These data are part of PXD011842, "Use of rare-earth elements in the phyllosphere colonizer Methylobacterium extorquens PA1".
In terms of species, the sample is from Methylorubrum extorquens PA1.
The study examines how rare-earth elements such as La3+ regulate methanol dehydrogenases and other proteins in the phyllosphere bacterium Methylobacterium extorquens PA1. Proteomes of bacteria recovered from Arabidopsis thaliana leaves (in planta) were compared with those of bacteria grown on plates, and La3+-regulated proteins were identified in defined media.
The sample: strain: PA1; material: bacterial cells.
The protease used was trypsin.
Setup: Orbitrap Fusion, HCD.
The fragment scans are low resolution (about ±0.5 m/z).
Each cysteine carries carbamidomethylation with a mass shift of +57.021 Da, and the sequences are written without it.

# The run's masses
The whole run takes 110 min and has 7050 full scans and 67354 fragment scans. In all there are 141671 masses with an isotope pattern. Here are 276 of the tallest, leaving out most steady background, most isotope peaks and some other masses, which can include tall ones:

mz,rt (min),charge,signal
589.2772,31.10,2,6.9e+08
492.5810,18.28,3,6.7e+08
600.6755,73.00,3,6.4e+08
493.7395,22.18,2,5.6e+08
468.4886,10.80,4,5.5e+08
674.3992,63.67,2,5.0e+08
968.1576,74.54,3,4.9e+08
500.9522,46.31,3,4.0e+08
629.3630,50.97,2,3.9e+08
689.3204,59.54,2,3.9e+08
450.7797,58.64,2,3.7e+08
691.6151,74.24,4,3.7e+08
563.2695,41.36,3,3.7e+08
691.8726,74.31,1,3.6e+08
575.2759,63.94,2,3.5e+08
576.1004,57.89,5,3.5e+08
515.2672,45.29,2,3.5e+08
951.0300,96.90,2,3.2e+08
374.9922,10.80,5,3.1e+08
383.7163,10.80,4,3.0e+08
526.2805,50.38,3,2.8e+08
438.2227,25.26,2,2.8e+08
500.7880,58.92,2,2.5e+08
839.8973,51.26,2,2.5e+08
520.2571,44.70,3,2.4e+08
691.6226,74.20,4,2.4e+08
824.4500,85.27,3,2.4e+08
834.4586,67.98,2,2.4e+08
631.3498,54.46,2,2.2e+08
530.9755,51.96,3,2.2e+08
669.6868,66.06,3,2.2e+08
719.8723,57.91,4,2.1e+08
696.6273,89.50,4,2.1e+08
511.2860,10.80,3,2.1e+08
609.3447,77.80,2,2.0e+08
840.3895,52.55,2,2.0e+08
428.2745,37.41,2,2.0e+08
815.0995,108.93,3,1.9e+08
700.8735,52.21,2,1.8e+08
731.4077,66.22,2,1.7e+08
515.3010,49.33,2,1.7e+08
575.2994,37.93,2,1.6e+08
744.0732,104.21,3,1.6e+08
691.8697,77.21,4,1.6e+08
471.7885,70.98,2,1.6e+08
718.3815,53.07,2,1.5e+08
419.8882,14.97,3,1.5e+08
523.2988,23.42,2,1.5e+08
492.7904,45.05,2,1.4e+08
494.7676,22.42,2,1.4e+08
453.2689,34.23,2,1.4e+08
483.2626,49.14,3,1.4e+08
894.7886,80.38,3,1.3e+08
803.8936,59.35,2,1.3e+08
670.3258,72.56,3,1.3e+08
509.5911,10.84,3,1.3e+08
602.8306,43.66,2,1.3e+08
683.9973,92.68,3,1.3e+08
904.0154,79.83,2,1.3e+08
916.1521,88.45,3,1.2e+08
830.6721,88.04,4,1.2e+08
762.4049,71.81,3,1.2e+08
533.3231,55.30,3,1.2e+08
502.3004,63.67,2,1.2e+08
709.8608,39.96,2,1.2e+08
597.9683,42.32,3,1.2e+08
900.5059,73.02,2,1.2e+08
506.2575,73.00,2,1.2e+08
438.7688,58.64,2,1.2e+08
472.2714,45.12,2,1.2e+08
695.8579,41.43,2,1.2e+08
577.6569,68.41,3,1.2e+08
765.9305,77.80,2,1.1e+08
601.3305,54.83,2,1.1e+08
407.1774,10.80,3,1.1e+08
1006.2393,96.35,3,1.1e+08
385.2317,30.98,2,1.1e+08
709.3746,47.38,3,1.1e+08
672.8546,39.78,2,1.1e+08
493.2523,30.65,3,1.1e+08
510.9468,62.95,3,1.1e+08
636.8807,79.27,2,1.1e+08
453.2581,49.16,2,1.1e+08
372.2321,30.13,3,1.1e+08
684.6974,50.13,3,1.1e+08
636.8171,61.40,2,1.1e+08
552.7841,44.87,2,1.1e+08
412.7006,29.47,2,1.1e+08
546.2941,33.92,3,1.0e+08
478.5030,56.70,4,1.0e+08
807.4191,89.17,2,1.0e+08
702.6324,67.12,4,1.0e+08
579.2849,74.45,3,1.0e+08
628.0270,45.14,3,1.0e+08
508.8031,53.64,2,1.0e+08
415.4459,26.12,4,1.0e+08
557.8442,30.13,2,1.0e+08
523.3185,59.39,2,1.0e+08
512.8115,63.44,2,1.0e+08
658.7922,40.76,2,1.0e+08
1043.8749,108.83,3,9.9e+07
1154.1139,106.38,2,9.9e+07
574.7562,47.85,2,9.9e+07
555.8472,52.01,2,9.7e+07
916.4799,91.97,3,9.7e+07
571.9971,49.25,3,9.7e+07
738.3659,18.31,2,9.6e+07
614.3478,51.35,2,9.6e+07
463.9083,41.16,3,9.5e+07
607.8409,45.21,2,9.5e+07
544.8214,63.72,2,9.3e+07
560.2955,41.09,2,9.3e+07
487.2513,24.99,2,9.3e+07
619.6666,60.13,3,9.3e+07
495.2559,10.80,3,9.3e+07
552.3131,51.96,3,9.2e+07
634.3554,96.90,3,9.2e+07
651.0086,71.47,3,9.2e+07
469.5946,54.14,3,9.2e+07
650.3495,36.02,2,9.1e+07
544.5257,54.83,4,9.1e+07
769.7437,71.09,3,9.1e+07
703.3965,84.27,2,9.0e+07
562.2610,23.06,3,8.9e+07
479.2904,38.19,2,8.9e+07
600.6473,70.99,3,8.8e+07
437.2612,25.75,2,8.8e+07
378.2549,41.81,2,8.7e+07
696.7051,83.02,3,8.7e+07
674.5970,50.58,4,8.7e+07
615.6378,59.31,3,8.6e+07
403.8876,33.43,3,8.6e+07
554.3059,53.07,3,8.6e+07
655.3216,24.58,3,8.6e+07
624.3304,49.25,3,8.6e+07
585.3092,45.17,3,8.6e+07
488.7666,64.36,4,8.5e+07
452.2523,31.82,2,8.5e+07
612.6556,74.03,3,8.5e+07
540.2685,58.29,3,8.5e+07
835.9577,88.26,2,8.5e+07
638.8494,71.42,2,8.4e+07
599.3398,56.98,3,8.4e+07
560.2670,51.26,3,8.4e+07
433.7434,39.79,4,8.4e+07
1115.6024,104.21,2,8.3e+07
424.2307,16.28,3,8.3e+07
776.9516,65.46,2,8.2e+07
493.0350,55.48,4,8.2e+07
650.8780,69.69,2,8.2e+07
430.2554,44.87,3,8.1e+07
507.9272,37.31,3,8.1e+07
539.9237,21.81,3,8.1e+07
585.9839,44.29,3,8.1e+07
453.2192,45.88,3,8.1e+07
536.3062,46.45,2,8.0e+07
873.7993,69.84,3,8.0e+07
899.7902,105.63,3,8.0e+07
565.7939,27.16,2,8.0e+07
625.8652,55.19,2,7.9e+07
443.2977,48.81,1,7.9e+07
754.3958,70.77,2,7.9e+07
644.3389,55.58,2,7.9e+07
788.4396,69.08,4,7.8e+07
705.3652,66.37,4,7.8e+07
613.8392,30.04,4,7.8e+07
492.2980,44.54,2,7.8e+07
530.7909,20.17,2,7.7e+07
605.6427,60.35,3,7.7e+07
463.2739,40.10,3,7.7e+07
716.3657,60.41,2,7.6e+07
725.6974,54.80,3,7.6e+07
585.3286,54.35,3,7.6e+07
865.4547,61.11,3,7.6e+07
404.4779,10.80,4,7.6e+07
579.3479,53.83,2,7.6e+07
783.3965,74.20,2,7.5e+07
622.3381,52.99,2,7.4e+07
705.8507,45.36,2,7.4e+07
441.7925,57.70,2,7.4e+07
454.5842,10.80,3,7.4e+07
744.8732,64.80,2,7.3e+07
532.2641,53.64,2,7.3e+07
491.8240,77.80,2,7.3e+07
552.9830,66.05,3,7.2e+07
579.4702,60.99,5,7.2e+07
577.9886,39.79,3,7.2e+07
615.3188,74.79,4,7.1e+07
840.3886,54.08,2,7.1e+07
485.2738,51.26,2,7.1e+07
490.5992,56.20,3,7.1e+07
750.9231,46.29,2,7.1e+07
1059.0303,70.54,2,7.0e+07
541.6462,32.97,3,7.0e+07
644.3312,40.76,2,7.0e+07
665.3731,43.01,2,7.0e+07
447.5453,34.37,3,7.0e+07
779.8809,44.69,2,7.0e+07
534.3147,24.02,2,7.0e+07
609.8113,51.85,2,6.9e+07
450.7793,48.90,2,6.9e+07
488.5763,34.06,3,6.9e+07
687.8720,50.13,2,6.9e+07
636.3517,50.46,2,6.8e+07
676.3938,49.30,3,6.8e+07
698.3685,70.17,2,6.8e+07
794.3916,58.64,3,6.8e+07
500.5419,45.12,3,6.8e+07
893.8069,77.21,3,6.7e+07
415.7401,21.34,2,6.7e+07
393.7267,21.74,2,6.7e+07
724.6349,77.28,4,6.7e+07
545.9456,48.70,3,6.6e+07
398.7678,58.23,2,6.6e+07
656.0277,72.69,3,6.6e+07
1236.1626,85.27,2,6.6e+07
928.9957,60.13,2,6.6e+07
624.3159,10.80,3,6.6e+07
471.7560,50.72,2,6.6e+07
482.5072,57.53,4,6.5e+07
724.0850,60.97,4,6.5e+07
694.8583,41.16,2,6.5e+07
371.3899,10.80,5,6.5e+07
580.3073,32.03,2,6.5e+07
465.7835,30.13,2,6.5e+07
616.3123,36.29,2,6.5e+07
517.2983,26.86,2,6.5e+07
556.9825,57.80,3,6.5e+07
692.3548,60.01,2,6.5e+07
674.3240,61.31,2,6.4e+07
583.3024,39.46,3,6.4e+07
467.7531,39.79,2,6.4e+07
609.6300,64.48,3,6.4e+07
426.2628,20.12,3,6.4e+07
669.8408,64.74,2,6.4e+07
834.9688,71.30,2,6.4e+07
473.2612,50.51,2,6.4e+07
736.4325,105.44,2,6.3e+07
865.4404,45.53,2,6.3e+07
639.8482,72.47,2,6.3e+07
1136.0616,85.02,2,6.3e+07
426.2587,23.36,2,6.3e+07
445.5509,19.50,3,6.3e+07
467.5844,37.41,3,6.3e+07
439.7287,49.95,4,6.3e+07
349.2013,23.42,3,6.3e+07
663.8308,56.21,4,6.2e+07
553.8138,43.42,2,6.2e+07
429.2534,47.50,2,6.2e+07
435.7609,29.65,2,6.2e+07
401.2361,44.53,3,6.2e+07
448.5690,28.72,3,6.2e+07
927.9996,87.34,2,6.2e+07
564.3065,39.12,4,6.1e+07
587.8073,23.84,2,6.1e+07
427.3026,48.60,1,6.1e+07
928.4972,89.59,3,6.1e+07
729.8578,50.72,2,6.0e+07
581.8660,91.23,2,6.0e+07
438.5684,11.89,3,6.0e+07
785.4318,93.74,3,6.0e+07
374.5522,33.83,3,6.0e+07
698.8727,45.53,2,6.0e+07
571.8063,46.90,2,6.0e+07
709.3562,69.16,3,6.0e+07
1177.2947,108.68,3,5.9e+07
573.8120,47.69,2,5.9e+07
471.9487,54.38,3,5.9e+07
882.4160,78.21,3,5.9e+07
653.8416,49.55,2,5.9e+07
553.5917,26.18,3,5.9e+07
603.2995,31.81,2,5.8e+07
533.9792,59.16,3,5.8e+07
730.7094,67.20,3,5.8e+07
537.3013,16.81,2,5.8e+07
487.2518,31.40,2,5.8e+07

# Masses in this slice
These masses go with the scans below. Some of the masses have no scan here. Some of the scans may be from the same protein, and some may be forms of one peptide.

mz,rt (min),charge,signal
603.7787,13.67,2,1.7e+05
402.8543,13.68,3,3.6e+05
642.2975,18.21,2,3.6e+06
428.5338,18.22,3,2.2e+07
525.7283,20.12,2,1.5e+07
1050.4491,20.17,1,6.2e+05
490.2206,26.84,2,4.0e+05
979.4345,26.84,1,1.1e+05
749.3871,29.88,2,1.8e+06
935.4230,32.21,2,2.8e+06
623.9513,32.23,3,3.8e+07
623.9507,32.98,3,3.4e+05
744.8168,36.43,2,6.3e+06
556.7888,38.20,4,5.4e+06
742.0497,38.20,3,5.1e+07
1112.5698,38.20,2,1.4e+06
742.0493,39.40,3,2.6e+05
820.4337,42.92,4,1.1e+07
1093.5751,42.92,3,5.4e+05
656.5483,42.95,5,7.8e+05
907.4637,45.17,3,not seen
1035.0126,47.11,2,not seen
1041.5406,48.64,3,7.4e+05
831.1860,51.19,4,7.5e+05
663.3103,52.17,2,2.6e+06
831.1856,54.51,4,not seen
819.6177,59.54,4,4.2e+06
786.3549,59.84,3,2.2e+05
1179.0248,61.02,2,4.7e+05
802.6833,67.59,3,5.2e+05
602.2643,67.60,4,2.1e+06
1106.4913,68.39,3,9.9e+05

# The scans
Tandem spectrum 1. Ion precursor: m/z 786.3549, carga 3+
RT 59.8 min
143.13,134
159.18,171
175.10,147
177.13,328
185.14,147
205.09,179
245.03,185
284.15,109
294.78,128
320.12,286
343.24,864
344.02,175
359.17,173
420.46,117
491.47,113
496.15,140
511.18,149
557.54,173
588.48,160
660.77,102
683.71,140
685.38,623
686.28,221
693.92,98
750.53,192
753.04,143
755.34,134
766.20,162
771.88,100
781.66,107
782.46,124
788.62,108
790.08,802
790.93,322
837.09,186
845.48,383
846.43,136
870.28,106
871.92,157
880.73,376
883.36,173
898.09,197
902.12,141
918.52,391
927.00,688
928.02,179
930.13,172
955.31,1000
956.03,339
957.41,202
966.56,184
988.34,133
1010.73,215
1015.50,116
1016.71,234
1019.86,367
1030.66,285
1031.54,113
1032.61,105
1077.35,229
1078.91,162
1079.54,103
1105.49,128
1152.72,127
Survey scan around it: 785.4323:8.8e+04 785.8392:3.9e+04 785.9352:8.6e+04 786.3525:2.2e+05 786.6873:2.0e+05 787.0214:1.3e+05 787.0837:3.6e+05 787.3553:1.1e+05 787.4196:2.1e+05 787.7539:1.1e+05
Identified fragments:
955.31  y18²⁺
343.24  y7²⁺
790.08  y14²⁺
685.38  y7
1019.86  y19²⁺
177.13  a2
320.12  b3
1077.35  y20²⁺
686.28  y7 13C
898.09  y16²⁺
837.09  b15²⁺
205.09  b2
159.18  imm. W
175.10  y1
294.78  y6²⁺
1015.50  b10-NH3
Potential peptides:
1. GFDEGGSEPRWPDELPPSGGDR	almost certain

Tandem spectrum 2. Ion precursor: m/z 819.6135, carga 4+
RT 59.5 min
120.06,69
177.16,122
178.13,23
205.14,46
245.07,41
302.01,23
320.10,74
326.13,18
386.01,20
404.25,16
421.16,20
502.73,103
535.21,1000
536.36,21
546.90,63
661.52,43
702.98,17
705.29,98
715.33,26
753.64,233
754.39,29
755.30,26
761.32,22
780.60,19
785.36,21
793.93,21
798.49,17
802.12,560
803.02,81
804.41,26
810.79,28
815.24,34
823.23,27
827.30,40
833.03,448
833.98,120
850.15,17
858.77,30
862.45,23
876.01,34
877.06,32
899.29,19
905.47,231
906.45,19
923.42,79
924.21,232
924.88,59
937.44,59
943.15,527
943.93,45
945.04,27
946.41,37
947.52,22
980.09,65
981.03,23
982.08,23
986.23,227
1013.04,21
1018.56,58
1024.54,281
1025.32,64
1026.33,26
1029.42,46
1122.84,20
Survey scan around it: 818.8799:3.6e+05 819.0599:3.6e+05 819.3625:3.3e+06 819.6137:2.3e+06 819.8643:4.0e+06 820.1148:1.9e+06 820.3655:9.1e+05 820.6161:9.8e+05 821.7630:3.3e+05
Against scan 1, the neutral mass is about 918.38 Da heavier. The peaks in common include scan 1's b2 and b3. Shifted by that mass, divided by the ion's charge: scan 1's y6²⁺ to 753.64 (y17²⁺ here), y7²⁺ to 802.12 (y18²⁺ here).
Identified fragments:
535.21  y18³⁺ or a6
802.12  y18²⁺
943.15  y29³⁺
833.03  y25³⁺
1024.54  y31³⁺
753.64  y17²⁺
905.47  y27³⁺ or b27³⁺
986.23  y30³⁺
177.16  a2
705.29  y16²⁺
923.42  y20²⁺
320.10  b3
120.06  imm. F
937.44  y11
205.14  b2
1029.42  y22²⁺
715.33  y9-H2O
761.32  b8-H2O
404.25  y4
Potential peptides:
1. GFDEGGSEPRWPDELPPSGGDRFGGGGSAGGN[Deamidated]R	highly likely

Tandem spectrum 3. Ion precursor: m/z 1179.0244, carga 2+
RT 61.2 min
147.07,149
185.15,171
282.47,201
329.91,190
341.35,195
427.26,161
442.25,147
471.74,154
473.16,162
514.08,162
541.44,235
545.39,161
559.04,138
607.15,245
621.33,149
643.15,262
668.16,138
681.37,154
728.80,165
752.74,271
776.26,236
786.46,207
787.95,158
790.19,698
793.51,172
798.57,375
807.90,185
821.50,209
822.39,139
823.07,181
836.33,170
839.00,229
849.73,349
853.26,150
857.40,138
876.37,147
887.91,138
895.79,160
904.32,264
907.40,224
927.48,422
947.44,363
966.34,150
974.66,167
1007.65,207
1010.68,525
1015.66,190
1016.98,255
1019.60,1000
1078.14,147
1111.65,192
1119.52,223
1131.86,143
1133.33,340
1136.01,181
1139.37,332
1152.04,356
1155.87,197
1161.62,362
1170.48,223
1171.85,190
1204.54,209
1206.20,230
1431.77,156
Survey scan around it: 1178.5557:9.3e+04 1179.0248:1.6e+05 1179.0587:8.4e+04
Identified fragments:
1019.60  y19²⁺
790.19  y14²⁺
1010.68  y19-H2O²⁺
927.48  y9
798.57  y8
1139.37  y11
473.16  y5-H2O
545.39  b6-H2O
876.37  b9
Potential peptides:
1. GFDEGGSEPRWPDELPPSGGDR	highly likely

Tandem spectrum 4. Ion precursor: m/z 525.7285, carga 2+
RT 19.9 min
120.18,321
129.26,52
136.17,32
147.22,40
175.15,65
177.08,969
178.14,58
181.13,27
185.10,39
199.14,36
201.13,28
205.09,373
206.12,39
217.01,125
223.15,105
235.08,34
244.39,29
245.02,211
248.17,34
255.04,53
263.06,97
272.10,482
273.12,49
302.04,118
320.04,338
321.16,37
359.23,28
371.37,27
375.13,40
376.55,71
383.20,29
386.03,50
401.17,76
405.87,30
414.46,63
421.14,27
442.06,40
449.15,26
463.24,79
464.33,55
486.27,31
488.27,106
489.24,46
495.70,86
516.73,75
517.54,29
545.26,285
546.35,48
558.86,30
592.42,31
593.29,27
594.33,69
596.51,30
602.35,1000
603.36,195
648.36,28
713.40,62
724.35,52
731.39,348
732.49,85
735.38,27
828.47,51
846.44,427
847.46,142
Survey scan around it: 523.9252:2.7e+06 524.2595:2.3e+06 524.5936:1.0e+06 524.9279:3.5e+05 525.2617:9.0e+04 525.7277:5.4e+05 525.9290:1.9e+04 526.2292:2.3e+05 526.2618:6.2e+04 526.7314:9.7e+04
Compared with scan 1, the neutral mass is about 1306.60 Da lighter. Shared peaks include that scan's b2, b3 and y1.
Identified fragments:
602.35  y6
177.08  a2
272.10  y2
846.44  y8
205.09  b2
731.39  y7
320.04  b3
120.18  imm. F
545.26  y5
603.36  y6 13C
847.46  y8 13C
302.04  b3-H2O
488.27  y4
732.49  y7 13C
401.17  y3
175.15  y1
713.40  y7-H2O
546.35  y5 13C
489.24  y4 13C
383.20  y3-H2O
421.14  a4
449.15  b4
Potential peptides:
1. GFDEGGSEPR	almost certain

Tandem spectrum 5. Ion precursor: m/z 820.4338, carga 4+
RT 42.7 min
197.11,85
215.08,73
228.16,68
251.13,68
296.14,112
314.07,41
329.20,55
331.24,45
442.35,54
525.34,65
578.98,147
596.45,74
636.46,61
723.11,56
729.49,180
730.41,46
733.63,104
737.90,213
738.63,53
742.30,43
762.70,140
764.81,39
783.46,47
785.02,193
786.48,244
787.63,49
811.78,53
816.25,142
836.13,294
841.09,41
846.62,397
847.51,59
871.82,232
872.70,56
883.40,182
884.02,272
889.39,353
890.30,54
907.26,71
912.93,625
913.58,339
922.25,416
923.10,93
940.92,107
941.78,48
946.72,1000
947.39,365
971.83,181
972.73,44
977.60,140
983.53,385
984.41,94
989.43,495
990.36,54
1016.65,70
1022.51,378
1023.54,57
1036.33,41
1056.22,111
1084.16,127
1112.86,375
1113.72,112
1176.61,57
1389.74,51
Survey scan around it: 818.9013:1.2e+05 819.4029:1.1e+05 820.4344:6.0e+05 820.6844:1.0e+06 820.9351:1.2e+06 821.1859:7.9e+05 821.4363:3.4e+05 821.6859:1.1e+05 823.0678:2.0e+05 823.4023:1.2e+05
Identified fragments:
946.72  y28³⁺
912.93  y27³⁺ or y18-H2O²⁺
989.43  y29³⁺
922.25  y18²⁺
846.62  y25³⁺
1022.51  y30³⁺
1112.86  y22²⁺ or b22²⁺
889.39  y26³⁺
836.13  y16²⁺
786.48  y15²⁺
871.82  y17²⁺
785.02  y23³⁺
971.83  y19²⁺
729.49  y14²⁺
578.98  y11²⁺
816.25  p-H2O⁴⁺
1084.16  y21²⁺
296.14  b3-H2O
1056.22  y31³⁺
197.11  b2-H2O
215.08  b2
636.46  y12²⁺
1176.61  y23²⁺
723.11  y21³⁺
442.35  b4
331.24  y2
Potential peptides:
1. LTVQTAQGQKGPQVTAVNSVDTSTAEAAPPRR	almost certain

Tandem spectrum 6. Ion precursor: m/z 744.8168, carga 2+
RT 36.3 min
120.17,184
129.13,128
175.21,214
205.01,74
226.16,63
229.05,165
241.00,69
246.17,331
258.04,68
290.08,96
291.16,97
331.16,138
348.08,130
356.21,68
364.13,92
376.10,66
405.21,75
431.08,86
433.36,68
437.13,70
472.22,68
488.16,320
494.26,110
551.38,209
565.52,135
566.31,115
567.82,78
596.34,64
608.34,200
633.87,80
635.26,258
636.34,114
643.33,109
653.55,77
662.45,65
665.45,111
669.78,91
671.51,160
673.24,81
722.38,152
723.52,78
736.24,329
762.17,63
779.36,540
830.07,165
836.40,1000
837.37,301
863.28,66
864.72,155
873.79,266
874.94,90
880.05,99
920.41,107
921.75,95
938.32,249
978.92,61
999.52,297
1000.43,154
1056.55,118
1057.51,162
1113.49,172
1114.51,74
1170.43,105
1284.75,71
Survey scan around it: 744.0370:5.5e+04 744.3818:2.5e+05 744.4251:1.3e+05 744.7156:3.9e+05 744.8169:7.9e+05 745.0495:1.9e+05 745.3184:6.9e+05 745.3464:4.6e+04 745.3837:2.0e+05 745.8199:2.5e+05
Identified fragments:
836.40  y10
779.36  y9
736.24  p-H2O²⁺
837.37  y10 13C
999.52  y11
635.26  b8-H2O
938.32  b13
175.21  y1
551.38  y5
608.34  y6
1113.49  y13
671.51  y17²⁺
1000.43  y11 13C
722.38  y8
1056.55  y12
636.34  b8-H2O 13C
665.45  y7
494.26  y4
920.41  b13-H2O
1170.43  y14
291.16  a4
290.08  y2
633.87  y16-H2O²⁺
723.52  y8 13C
405.21  a6
1114.51  y13 13C
205.01  b2
1284.75  y16
437.13  y3
433.36  b6
472.22  b7-H2O
376.10  b5
863.28  b12-H2O
662.45  y17-H2O²⁺
Potential peptides:
1. FGGGGGGYGGGGGGGFDR	almost certain

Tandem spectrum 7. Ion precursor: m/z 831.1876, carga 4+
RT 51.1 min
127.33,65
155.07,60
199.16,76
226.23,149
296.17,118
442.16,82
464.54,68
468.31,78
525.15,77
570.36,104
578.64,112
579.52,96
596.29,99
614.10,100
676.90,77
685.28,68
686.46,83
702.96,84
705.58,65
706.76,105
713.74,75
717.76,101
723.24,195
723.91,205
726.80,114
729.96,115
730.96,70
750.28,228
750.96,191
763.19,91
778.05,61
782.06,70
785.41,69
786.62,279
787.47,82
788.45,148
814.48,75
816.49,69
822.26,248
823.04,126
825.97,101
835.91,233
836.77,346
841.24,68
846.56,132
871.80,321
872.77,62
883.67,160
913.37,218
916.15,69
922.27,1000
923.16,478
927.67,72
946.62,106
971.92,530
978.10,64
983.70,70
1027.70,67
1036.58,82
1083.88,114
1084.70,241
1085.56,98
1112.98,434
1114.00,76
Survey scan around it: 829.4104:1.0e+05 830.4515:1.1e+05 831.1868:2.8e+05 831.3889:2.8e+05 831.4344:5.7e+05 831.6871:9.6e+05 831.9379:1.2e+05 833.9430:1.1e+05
Identified fragments:
922.27  y18²⁺
971.92  y19²⁺
1112.98  y22²⁺
871.80  y17²⁺
786.62  y15²⁺
835.91  y16²⁺
723.24  y21³⁺
296.17  b3-H2O
1083.88  b21²⁺ or y21²⁺
578.64  b11²⁺ or y11²⁺
596.29  y5
1036.58  y30³⁺
442.16  b4
927.67  b9
Potential peptides:
1. LTVQTAQGQK[Carbamyl]GPQVTAVNSVDTSTAEAAPPRR	less likely
2. [Carbamyl]-LTVQTAQGQKGPQVTAVNSVDTSTAEAAPPRR	less likely

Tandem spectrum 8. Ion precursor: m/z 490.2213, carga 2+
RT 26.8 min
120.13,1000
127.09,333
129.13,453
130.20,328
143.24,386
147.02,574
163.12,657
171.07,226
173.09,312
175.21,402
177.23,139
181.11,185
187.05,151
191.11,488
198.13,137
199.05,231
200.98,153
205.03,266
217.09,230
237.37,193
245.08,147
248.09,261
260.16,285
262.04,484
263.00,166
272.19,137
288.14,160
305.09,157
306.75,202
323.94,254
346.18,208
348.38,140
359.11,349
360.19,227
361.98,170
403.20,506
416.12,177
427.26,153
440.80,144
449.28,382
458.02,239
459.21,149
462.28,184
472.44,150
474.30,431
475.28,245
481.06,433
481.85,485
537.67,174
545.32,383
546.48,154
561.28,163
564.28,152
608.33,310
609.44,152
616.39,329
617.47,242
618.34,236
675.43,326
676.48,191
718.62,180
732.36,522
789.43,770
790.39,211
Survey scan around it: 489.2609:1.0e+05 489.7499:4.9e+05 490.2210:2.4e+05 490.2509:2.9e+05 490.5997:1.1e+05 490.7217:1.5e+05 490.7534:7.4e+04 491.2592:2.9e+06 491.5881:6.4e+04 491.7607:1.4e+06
Identified fragments:
120.13  imm. F
789.43  y10
163.12  a1
732.36  y9
403.20  y4
191.11  b1
481.06  p-H2O²⁺
474.30  y5
175.21  y1
675.43  y8
248.09  b2
618.34  y7
790.39  y10 13C
346.18  y3
561.28  y6
305.09  b3
272.19  y2-NH3 or y6-H2O²⁺
Potential peptides:
1. [Carbamyl]-FGGGGSAGGNR	highly likely

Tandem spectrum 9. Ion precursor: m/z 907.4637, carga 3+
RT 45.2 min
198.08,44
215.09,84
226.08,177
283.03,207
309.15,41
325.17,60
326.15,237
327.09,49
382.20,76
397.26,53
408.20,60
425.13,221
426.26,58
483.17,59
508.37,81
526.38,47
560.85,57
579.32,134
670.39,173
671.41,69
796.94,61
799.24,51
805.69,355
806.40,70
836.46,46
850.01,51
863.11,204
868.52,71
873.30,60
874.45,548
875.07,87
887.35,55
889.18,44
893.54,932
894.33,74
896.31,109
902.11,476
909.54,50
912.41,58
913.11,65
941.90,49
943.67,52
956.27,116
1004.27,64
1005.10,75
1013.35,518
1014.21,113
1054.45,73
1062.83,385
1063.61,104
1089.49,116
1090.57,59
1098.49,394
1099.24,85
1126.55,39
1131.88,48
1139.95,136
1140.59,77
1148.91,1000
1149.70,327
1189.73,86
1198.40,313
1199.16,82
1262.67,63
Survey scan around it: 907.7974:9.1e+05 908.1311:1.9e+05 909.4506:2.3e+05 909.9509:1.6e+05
Identified fragments:
1148.91  y22²⁺
874.45  y25³⁺
1013.35  y19²⁺
1098.49  y21²⁺
1062.83  y20²⁺
805.69  y15²⁺
1198.40  y23²⁺
326.15  b3
425.13  b4
863.11  y16²⁺ or b18-H2O²⁺
1139.95  y22-H2O²⁺ or y22-NH3²⁺
579.32  b6-H2O
956.27  y18²⁺
1089.49  y21-H2O²⁺ or y21-NH3²⁺
1189.73  b23²⁺
508.37  b5-H2O
408.20  b4-NH3
325.17  y3-H2O
426.26  b4 13C
912.41  y17²⁺
560.85  y10²⁺
526.38  b5
198.08  b2
309.15  b3-NH3
Potential peptides:
1. [Carbamyl]-GPQVTAVNSVDTSTAEAAPPRREAPR	less likely

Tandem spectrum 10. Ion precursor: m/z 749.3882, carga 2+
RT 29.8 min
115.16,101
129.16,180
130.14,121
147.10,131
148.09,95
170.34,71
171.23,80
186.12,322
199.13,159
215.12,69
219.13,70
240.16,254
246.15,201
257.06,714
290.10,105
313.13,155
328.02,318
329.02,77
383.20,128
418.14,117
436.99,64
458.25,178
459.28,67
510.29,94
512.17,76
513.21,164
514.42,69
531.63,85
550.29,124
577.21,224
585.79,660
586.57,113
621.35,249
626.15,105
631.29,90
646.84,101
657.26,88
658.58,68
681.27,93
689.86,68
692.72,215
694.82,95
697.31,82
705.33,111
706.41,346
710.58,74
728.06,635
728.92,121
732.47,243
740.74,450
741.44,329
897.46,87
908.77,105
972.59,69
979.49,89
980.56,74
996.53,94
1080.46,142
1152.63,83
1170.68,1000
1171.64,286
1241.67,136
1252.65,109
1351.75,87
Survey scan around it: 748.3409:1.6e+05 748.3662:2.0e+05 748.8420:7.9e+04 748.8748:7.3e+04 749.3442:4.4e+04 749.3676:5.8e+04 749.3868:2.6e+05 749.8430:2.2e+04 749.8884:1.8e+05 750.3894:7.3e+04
Identified fragments:
1170.68  y11
257.06  b3
585.79  y11²⁺
740.74  p-H2O²⁺
186.12  b2
328.02  b4
1171.64  y11 13C
621.35  y12²⁺
246.15  y2
129.16  y1-H2O
458.25  y8²⁺
1080.46  b11
1241.67  y12
147.10  y1
418.14  y4
1252.65  b13
115.16  b1
897.46  y8-H2O
1351.75  b14
1152.63  y11-H2O
972.59  y9
Potential peptides:
1. [Carbamyl]-AAAAPTGPERDATVK	highly likely

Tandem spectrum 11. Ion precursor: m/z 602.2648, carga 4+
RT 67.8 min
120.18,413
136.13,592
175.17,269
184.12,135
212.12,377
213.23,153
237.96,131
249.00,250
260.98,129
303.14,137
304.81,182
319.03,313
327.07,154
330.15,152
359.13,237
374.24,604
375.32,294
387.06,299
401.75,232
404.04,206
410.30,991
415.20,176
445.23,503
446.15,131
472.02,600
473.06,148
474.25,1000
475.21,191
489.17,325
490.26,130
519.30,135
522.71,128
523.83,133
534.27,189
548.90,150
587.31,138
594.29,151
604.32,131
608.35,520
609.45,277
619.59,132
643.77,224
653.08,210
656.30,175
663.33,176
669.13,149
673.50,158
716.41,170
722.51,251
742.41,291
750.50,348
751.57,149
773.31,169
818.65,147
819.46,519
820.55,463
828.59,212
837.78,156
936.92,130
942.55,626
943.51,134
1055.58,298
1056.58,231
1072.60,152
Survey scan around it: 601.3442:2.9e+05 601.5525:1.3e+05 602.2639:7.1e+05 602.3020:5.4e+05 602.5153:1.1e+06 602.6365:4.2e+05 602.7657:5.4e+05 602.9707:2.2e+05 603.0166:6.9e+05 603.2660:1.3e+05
Compared with scan 6, the neutral mass is about 917.41 Da heavier. Shared peaks include scan 6's y1, y6 and y8.
Identified fragments:
136.13  imm. Y
608.35  y6
445.23  b6-H2O
120.18  imm. F
319.03  b4
609.45  y6 13C
175.17  y1
722.51  y8
534.27  b7
304.81  y6²⁺
587.31  y20³⁺
446.15  b6-H2O 13C
936.92  y22²⁺
Potential peptides:
1. FGGGGSAGGNRFGGGGGGYGGGGGGGFDR	highly likely

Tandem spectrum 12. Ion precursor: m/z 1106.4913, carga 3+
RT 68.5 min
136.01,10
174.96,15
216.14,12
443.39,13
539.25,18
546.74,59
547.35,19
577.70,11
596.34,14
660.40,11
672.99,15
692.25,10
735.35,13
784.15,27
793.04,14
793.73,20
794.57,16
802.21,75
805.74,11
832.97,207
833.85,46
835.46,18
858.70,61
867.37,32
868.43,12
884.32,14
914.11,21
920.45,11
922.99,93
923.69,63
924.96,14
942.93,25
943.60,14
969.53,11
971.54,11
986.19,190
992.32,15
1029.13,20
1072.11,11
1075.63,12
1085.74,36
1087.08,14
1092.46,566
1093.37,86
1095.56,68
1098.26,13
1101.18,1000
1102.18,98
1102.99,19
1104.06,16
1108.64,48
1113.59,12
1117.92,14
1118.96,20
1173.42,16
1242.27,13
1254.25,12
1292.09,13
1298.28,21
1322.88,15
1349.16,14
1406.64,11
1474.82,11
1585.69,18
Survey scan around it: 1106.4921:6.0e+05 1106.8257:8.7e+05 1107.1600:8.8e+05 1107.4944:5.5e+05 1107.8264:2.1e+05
Identified fragments: none made
Potential peptides: unidentified

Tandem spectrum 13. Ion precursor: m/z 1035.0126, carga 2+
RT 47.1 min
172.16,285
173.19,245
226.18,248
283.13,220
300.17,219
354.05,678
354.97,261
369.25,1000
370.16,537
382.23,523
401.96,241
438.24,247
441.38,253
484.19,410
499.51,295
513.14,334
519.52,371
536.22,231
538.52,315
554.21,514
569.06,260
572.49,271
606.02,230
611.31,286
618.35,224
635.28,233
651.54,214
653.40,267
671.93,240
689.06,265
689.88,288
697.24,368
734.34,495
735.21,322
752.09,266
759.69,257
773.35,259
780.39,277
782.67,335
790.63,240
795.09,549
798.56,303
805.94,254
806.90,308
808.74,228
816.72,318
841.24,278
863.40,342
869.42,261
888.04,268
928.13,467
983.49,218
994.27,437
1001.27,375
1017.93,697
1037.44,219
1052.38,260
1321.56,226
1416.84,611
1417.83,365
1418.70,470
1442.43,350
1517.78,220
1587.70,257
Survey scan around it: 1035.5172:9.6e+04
Identified fragments:
369.25  y3
1416.84  y14
382.23  b4
554.21  b6
1417.83  y14 13C
653.40  b7
1052.38  b11-NH3
635.28  b7-H2O
536.22  b6-H2O
283.13  b3
983.49  y10-NH3
651.54  y13²⁺
Potential peptides:
1. GPQVTAVN[Deamidated]SVDTSTAEAAPPR	less likely

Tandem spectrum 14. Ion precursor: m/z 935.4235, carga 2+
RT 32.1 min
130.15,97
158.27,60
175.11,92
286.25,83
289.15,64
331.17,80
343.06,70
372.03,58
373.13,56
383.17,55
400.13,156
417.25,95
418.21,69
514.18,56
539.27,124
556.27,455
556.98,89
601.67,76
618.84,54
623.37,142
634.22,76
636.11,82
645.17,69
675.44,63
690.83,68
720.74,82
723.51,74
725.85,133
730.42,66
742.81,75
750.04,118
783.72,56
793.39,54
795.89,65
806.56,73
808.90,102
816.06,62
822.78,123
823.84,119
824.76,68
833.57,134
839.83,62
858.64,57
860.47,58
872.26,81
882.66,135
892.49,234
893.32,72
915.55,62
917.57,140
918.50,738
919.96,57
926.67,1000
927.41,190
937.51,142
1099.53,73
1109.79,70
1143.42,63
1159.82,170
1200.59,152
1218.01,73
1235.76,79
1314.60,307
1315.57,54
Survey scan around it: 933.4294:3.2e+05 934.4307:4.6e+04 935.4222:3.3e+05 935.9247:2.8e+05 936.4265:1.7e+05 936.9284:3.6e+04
Identified fragments:
926.67  p-H2O²⁺
556.27  y5
1314.60  b17
400.13  y4
1200.59  y14-NH3
833.57  y20²⁺
539.27  y5-NH3
175.11  y1
343.06  y3
690.83  y15²⁺
1143.42  y13-NH3
383.17  y4-NH3
1315.57  b17 13C
Potential peptides:
1. FGGGGGGYGGGGGGGFDRGPAR	highly likely

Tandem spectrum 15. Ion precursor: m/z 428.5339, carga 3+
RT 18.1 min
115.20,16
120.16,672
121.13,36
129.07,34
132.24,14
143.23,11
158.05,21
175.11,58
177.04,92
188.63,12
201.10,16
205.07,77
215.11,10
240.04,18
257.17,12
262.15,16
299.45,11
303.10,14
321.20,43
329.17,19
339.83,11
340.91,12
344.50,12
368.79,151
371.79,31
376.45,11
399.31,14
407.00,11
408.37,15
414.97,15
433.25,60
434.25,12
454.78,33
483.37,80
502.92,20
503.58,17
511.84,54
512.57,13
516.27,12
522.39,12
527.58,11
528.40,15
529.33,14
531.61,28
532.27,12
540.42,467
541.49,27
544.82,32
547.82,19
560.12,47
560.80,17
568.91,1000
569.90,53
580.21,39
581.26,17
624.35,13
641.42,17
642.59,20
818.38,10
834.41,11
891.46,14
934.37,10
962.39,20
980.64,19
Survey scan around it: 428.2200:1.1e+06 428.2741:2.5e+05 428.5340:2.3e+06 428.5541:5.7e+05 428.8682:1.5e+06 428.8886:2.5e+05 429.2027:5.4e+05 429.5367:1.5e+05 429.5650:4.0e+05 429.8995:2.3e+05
Identified fragments:
568.91  y13²⁺
120.16  imm. F
540.42  y12²⁺
368.79  y7²⁺
177.04  a2
205.07  b2
175.11  y1
580.21  y6
158.05  y1-NH3
581.26  y6 13C
Potential peptides:
1. FGGGGGDRFGGGSR	almost certain

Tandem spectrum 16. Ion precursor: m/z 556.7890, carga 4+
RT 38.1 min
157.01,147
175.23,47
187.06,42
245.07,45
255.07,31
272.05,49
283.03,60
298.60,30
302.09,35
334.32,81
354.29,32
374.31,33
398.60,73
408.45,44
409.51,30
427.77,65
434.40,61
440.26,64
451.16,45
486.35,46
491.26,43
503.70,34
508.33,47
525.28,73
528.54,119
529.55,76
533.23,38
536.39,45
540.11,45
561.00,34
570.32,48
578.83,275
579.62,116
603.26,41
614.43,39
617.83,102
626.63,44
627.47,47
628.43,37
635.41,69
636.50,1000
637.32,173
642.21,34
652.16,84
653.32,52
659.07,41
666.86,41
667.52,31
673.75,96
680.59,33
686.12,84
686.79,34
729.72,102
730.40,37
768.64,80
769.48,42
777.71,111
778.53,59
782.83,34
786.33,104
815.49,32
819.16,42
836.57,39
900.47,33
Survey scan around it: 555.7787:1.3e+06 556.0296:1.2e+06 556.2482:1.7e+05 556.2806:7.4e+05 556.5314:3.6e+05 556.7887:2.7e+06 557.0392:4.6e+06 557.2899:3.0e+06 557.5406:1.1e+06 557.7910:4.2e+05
Compared with scan 5, this peptide measures about 1054.58 Da lighter. The peaks in common include that scan's y11²⁺, y12²⁺, y14²⁺ and y15²⁺.
Identified fragments:
636.50  y12²⁺
578.83  y11²⁺
157.01  y1-H2O
528.54  y10²⁺
777.71  y15-H2O²⁺ or y15-NH3²⁺
786.33  y15²⁺
729.72  y14²⁺
686.12  y13²⁺
334.32  y6²⁺
525.28  y4
283.03  b3
175.23  y1
255.07  a3
Potential peptides:
1. GPQVTAVNSVDTSTAEAAPPRR	almost certain

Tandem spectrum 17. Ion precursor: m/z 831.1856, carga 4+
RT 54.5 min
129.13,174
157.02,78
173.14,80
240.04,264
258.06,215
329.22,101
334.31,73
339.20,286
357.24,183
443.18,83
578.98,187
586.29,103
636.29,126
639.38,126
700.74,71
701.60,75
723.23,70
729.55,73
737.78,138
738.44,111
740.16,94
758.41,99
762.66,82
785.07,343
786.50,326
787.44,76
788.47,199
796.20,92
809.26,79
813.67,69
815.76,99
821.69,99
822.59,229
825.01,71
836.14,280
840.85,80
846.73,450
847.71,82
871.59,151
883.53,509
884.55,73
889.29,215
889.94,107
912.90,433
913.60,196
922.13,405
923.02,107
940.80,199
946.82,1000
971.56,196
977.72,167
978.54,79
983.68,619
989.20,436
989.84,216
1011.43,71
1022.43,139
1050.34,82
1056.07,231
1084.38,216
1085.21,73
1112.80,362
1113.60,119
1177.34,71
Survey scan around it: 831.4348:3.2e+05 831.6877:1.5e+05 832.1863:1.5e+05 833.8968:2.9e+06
Against scan 5, the neutral mass is about 43.01 Da heavier. The peaks in common include scan 5's y21²⁺, y21³⁺, y25³⁺, y26³⁺, y28³⁺, y29³⁺, y30³⁺ and y31³⁺. Moved by the same mass: that scan's b2 to 258.06.
Identified fragments:
946.82  y28³⁺
846.73  y25³⁺
989.20  y29³⁺
912.90  y27³⁺ or y18-H2O²⁺
922.13  y18²⁺
1112.80  y22²⁺
785.07  y23³⁺ or b7
786.50  y15²⁺
339.20  b3-H2O
836.14  y16²⁺
240.04  b2-H2O
1056.07  y31³⁺
1084.38  y21²⁺
258.06  b2
889.29  y26³⁺
971.56  y19²⁺
357.24  b3
129.13  a1
871.59  y17²⁺
1022.43  y30³⁺
639.38  b6-H2O
636.29  y12²⁺
586.29  b5
329.22  a3 or b6²⁺
796.20  y7
334.31  y6²⁺
729.55  y14²⁺
723.23  y21³⁺
Potential peptides:
1. [Carbamyl]-LTVQTAQGQKGPQVTAVNSVDTSTAEAAPPRR	more likely than not

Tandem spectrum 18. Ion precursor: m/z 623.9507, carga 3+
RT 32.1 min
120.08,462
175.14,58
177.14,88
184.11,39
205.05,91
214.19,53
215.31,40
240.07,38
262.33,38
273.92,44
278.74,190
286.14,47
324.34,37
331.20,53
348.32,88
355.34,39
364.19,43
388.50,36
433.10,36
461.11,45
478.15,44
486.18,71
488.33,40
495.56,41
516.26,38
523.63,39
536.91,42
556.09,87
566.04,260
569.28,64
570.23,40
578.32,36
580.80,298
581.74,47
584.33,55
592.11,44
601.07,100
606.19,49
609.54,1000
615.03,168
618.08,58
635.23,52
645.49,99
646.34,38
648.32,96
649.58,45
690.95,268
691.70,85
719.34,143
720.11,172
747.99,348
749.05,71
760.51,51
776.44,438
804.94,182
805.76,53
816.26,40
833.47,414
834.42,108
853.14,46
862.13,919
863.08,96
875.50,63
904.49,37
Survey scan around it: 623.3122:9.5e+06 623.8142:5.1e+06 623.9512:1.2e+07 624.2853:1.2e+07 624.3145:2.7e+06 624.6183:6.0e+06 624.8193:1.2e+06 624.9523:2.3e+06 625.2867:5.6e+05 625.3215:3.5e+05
The same neutral mass as scan 14, in a different charge state and at about the same time. Recurring here: scan 14's y1, y15²⁺ and y20²⁺.
Identified fragments:
609.54  y14²⁺
862.13  y21²⁺
120.08  imm. F
776.44  y18²⁺
833.47  y20²⁺
747.99  y17²⁺
580.80  y13²⁺
690.95  y15²⁺
278.74  y5²⁺
804.94  y19²⁺
719.34  y16²⁺
205.05  b2
177.14  a2
556.09  y20³⁺ or y5
875.50  y8
175.14  y1
635.23  b8-H2O
433.10  b6
Potential peptides:
1. FGGGGGGYGGGGGGGFDRGPAR	almost certain

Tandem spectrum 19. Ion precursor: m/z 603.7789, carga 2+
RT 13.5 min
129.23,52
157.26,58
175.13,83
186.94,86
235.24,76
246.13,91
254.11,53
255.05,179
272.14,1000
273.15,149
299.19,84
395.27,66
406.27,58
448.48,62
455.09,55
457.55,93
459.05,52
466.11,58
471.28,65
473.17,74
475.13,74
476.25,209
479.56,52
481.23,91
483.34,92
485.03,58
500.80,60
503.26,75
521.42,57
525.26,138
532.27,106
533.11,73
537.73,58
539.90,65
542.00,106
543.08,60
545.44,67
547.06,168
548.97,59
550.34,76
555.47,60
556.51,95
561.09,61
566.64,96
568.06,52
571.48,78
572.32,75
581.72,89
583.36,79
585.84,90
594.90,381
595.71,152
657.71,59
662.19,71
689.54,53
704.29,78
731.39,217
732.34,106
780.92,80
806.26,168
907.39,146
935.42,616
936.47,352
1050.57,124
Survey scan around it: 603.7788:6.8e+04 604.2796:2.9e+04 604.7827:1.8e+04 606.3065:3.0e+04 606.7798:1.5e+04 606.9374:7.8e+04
Compared with scan 4, this peptide measures about 156.10 Da heavier. Shared peaks include that scan's y1, y2, y5 and y7. Shifted by that mass: that scan's b3 to 476.25 (b4 here).
Identified fragments:
272.14  y2
935.42  b9
594.90  p-H2O²⁺
936.47  b9 13C
731.39  y7
476.25  b4
806.26  b8
907.39  a9
1050.57  y10
732.34  y7 13C
175.13  y1
662.19  b6
545.44  y5
471.28  y4-NH3
254.11  y2-H2O
129.23  a1
Potential peptides:
1. RGFDEGGSEPR	almost certain

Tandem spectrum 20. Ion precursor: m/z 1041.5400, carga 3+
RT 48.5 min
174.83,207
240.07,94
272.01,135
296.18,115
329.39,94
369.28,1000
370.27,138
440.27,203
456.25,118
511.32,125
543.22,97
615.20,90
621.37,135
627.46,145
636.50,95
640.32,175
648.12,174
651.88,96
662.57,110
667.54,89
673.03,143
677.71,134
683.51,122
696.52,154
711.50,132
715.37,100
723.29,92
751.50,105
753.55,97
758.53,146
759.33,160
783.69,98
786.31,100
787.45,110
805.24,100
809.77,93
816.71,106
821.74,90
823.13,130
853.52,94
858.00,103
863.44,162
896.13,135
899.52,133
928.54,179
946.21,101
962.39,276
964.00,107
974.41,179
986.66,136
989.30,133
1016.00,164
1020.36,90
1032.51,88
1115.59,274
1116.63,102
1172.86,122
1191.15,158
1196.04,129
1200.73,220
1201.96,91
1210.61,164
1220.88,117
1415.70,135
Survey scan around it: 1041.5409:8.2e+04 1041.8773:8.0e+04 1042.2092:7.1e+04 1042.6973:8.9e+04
Identified fragments:
369.28  y3
1115.59  y11
440.27  y4
640.32  y6
1191.15  y24²⁺
370.27  y3 13C
1415.70  y14
899.52  y9 or a9
711.50  y7
511.32  y5
296.18  b3-H2O
1116.63  y11 13C
946.21  b19-H2O²⁺
805.24  b16²⁺
543.22  b5
Potential peptides:
1. LTVQTAQGQKGPQVTAVNSVDTSTAEAAPPR	highly likely

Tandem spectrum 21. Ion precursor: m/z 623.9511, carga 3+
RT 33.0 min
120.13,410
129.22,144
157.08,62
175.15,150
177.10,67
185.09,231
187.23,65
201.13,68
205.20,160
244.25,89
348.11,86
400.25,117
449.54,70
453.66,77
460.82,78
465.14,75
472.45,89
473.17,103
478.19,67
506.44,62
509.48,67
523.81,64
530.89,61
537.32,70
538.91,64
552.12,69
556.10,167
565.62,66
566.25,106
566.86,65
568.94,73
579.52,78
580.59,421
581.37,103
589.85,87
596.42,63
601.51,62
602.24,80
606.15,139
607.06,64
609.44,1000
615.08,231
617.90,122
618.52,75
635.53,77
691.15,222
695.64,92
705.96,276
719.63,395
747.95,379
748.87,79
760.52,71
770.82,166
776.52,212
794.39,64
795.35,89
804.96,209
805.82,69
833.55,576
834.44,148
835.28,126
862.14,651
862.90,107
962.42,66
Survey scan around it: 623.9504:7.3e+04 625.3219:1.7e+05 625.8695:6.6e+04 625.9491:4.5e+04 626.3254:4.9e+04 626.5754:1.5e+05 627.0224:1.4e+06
The same neutral mass as scan 14, at another charge. Recurring here: that scan's y1, y4, y15²⁺ and y20²⁺.
Identified fragments:
609.44  y14²⁺
862.14  y21²⁺
833.55  y20²⁺
580.59  y13²⁺
120.13  imm. F
719.63  y16²⁺
747.95  y17²⁺
691.15  y15²⁺
776.52  y18²⁺
804.96  y19²⁺
556.10  y20³⁺ or y5
205.20  b2
175.15  y1
400.25  y4
244.25  b3-H2O
348.11  a5
177.10  a2
523.81  y11²⁺
157.08  y1-H2O
Potential peptides:
1. FGGGGGGYGGGGGGGFDRGPAR	almost certain

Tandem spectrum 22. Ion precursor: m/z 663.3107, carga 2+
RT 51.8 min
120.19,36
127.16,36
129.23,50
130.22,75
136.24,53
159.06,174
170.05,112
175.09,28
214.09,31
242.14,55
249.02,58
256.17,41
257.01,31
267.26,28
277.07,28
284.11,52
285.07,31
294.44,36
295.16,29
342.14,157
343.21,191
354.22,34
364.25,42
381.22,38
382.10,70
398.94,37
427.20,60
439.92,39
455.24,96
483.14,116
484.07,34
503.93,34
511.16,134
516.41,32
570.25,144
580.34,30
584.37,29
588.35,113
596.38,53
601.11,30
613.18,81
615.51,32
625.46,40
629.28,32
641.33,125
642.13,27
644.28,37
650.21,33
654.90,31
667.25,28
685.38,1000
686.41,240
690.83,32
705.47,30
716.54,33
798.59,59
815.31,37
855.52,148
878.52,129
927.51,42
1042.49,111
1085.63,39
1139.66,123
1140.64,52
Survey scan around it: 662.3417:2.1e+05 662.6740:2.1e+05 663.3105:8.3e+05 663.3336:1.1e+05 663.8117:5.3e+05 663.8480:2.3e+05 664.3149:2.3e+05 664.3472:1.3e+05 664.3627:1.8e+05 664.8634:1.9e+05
Relative to scan 3, this peptide measures about 1031.43 Da lighter. Shared peaks include that scan's y8, y9 and y11.
Identified fragments:
685.38  y7
686.41  y7 13C
343.21  y7²⁺
570.25  y11²⁺ or y6-H2O
641.33  b5
1139.66  y11
588.35  y6
1042.49  y10
455.24  y9-H2O²⁺
798.59  y8
1140.64  y11 13C
284.11  b2
927.51  y9
256.17  a2
381.22  b3-H2O
175.09  y1
642.13  b5 13C
Potential peptides:
1. WPDELPPSGGDR	almost certain

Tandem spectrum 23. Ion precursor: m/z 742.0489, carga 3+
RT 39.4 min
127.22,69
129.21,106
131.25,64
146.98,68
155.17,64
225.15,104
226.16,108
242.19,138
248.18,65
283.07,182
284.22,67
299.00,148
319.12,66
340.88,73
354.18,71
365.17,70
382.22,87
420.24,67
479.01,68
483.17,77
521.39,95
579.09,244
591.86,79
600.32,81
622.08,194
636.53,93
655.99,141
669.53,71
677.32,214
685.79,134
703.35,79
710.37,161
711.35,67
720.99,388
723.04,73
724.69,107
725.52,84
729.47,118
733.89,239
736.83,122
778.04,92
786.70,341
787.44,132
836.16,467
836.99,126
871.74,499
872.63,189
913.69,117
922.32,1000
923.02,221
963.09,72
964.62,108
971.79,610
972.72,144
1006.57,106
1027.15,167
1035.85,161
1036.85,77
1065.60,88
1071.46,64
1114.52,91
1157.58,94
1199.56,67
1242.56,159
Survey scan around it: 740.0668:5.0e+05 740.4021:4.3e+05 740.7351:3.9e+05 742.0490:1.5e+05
The same neutral mass as scan 16, in a different charge state. The peaks in common include that scan's b3, y11²⁺, y12²⁺, y13²⁺, y14²⁺ and y15²⁺.
Identified fragments:
922.32  y18²⁺
971.79  y19²⁺
871.74  y17²⁺
836.16  y16²⁺
786.70  y15²⁺
579.09  y11²⁺
283.07  b3
1035.85  y20²⁺
299.00  y5²⁺
685.79  y13²⁺
729.47  y14²⁺
636.53  y12²⁺
382.22  b4
483.17  b5
723.04  y21³⁺
354.18  a4
365.17  b4-NH3
127.22  a2
155.17  b2
Potential peptides:
1. GPQVTAVNSVDTSTAEAAPPRR	almost certain

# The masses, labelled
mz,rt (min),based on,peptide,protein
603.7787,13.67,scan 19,RGFDEGGSEPR,"Putative transcriptional regulator, cold shock protein (A0A1P8QSU0)"
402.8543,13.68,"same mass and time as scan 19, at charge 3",RGFDEGGSEPR,"Putative transcriptional regulator, cold shock protein (A0A1P8QSU0)"
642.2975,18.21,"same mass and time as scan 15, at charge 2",FGGGGGDRFGGGSR,"Putative transcriptional regulator, cold shock protein (A0A1P8QSU0)"
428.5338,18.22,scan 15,FGGGGGDRFGGGSR,"Putative transcriptional regulator, cold shock protein (A0A1P8QSU0)"
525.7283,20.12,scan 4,GFDEGGSEPR,"Putative transcriptional regulator, cold shock protein (A0A1P8QSU0)"
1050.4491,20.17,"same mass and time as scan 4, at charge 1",GFDEGGSEPR,"Putative transcriptional regulator, cold shock protein (A0A1P8QSU0)"
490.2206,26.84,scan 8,[Carbamyl]-FGGGGSAGGNR,"Putative transcriptional regulator, cold shock protein (A0A1P8QSU0)"
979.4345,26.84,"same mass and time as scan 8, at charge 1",[Carbamyl]-FGGGGSAGGNR,"Putative transcriptional regulator, cold shock protein (A0A1P8QSU0)"
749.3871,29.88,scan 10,[Carbamyl]-AAAAPTGPERDATVK,"Putative transcriptional regulator, cold shock protein (A0A1P8QSU0)"
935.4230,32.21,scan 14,FGGGGGGYGGGGGGGFDRGPAR,"Putative transcriptional regulator, cold shock protein (A0A1P8QSU0)"
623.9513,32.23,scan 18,FGGGGGGYGGGGGGGFDRGPAR,"Putative transcriptional regulator, cold shock protein (A0A1P8QSU0)"
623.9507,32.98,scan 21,FGGGGGGYGGGGGGGFDRGPAR,"Putative transcriptional regulator, cold shock protein (A0A1P8QSU0)"
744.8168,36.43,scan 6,FGGGGGGYGGGGGGGFDR,"Putative transcriptional regulator, cold shock protein (A0A1P8QSU0)"
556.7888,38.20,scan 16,GPQVTAVNSVDTSTAEAAPPRR,"Putative transcriptional regulator, cold shock protein (A0A1P8QSU0)"
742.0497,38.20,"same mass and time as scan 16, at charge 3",GPQVTAVNSVDTSTAEAAPPRR,"Putative transcriptional regulator, cold shock protein (A0A1P8QSU0)"
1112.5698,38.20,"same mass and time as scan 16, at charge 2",GPQVTAVNSVDTSTAEAAPPRR,"Putative transcriptional regulator, cold shock protein (A0A1P8QSU0)"
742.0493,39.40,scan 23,GPQVTAVNSVDTSTAEAAPPRR,"Putative transcriptional regulator, cold shock protein (A0A1P8QSU0)"
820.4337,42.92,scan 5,LTVQTAQGQKGPQVTAVNSVDTSTAEAAPPRR,"Putative transcriptional regulator, cold shock protein (A0A1P8QSU0)"
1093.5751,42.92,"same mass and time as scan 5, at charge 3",LTVQTAQGQKGPQVTAVNSVDTSTAEAAPPRR,"Putative transcriptional regulator, cold shock protein (A0A1P8QSU0)"
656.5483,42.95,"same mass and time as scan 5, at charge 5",LTVQTAQGQKGPQVTAVNSVDTSTAEAAPPRR,"Putative transcriptional regulator, cold shock protein (A0A1P8QSU0)"
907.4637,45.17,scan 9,[Carbamyl]-GPQVTAVNSVDTSTAEAAPPRREAPR (only a guess),"Putative transcriptional regulator, cold shock protein (A0A1P8QSU0), if the peptide is right"
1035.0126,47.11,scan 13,GPQVTAVN[Deamidated]SVDTSTAEAAPPR (only a guess),"Putative transcriptional regulator, cold shock protein (A0A1P8QSU0), if the peptide is right"
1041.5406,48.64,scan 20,LTVQTAQGQKGPQVTAVNSVDTSTAEAAPPR,"Putative transcriptional regulator, cold shock protein (A0A1P8QSU0)"
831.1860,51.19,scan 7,LTVQTAQGQK[Carbamyl]GPQVTAVNSVDTSTAEAAPPRR (only a guess),"Putative transcriptional regulator, cold shock protein (A0A1P8QSU0), if the peptide is right"
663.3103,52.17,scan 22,WPDELPPSGGDR,"Putative transcriptional regulator, cold shock protein (A0A1P8QSU0)"
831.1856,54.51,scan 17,[Carbamyl]-LTVQTAQGQKGPQVTAVNSVDTSTAEAAPPRR (uncertain),"Putative transcriptional regulator, cold shock protein (A0A1P8QSU0), if the peptide is right"
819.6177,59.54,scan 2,GFDEGGSEPRWPDELPPSGGDRFGGGGSAGGN[Deamidated]R,"Putative transcriptional regulator, cold shock protein (A0A1P8QSU0)"
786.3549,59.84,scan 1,GFDEGGSEPRWPDELPPSGGDR,"Putative transcriptional regulator, cold shock protein (A0A1P8QSU0)"
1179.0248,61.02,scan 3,GFDEGGSEPRWPDELPPSGGDR,"Putative transcriptional regulator, cold shock protein (A0A1P8QSU0)"
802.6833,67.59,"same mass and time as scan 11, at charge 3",FGGGGSAGGNRFGGGGGGYGGGGGGGFDR,"Putative transcriptional regulator, cold shock protein (A0A1P8QSU0)"
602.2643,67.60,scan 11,FGGGGSAGGNRFGGGGGGYGGGGGGGFDR,"Putative transcriptional regulator, cold shock protein (A0A1P8QSU0)"
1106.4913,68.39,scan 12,unlabelled,-

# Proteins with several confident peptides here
- Scans 1, 2, 3, 4, 5, 6, 8, 10, 11, 14, 15, 16, 18, 19, 20, 21, 22 and 23: 14 peptides of Putative transcriptional regulator, cold shock protein (TK0001_2794, A0A1P8QSU0, Methylorubrum extorquens). These scans cover residues 13-83, 124-155 and 176-189 of its 279 residues. Scans 7, 9, 13 and 17 may belong here too.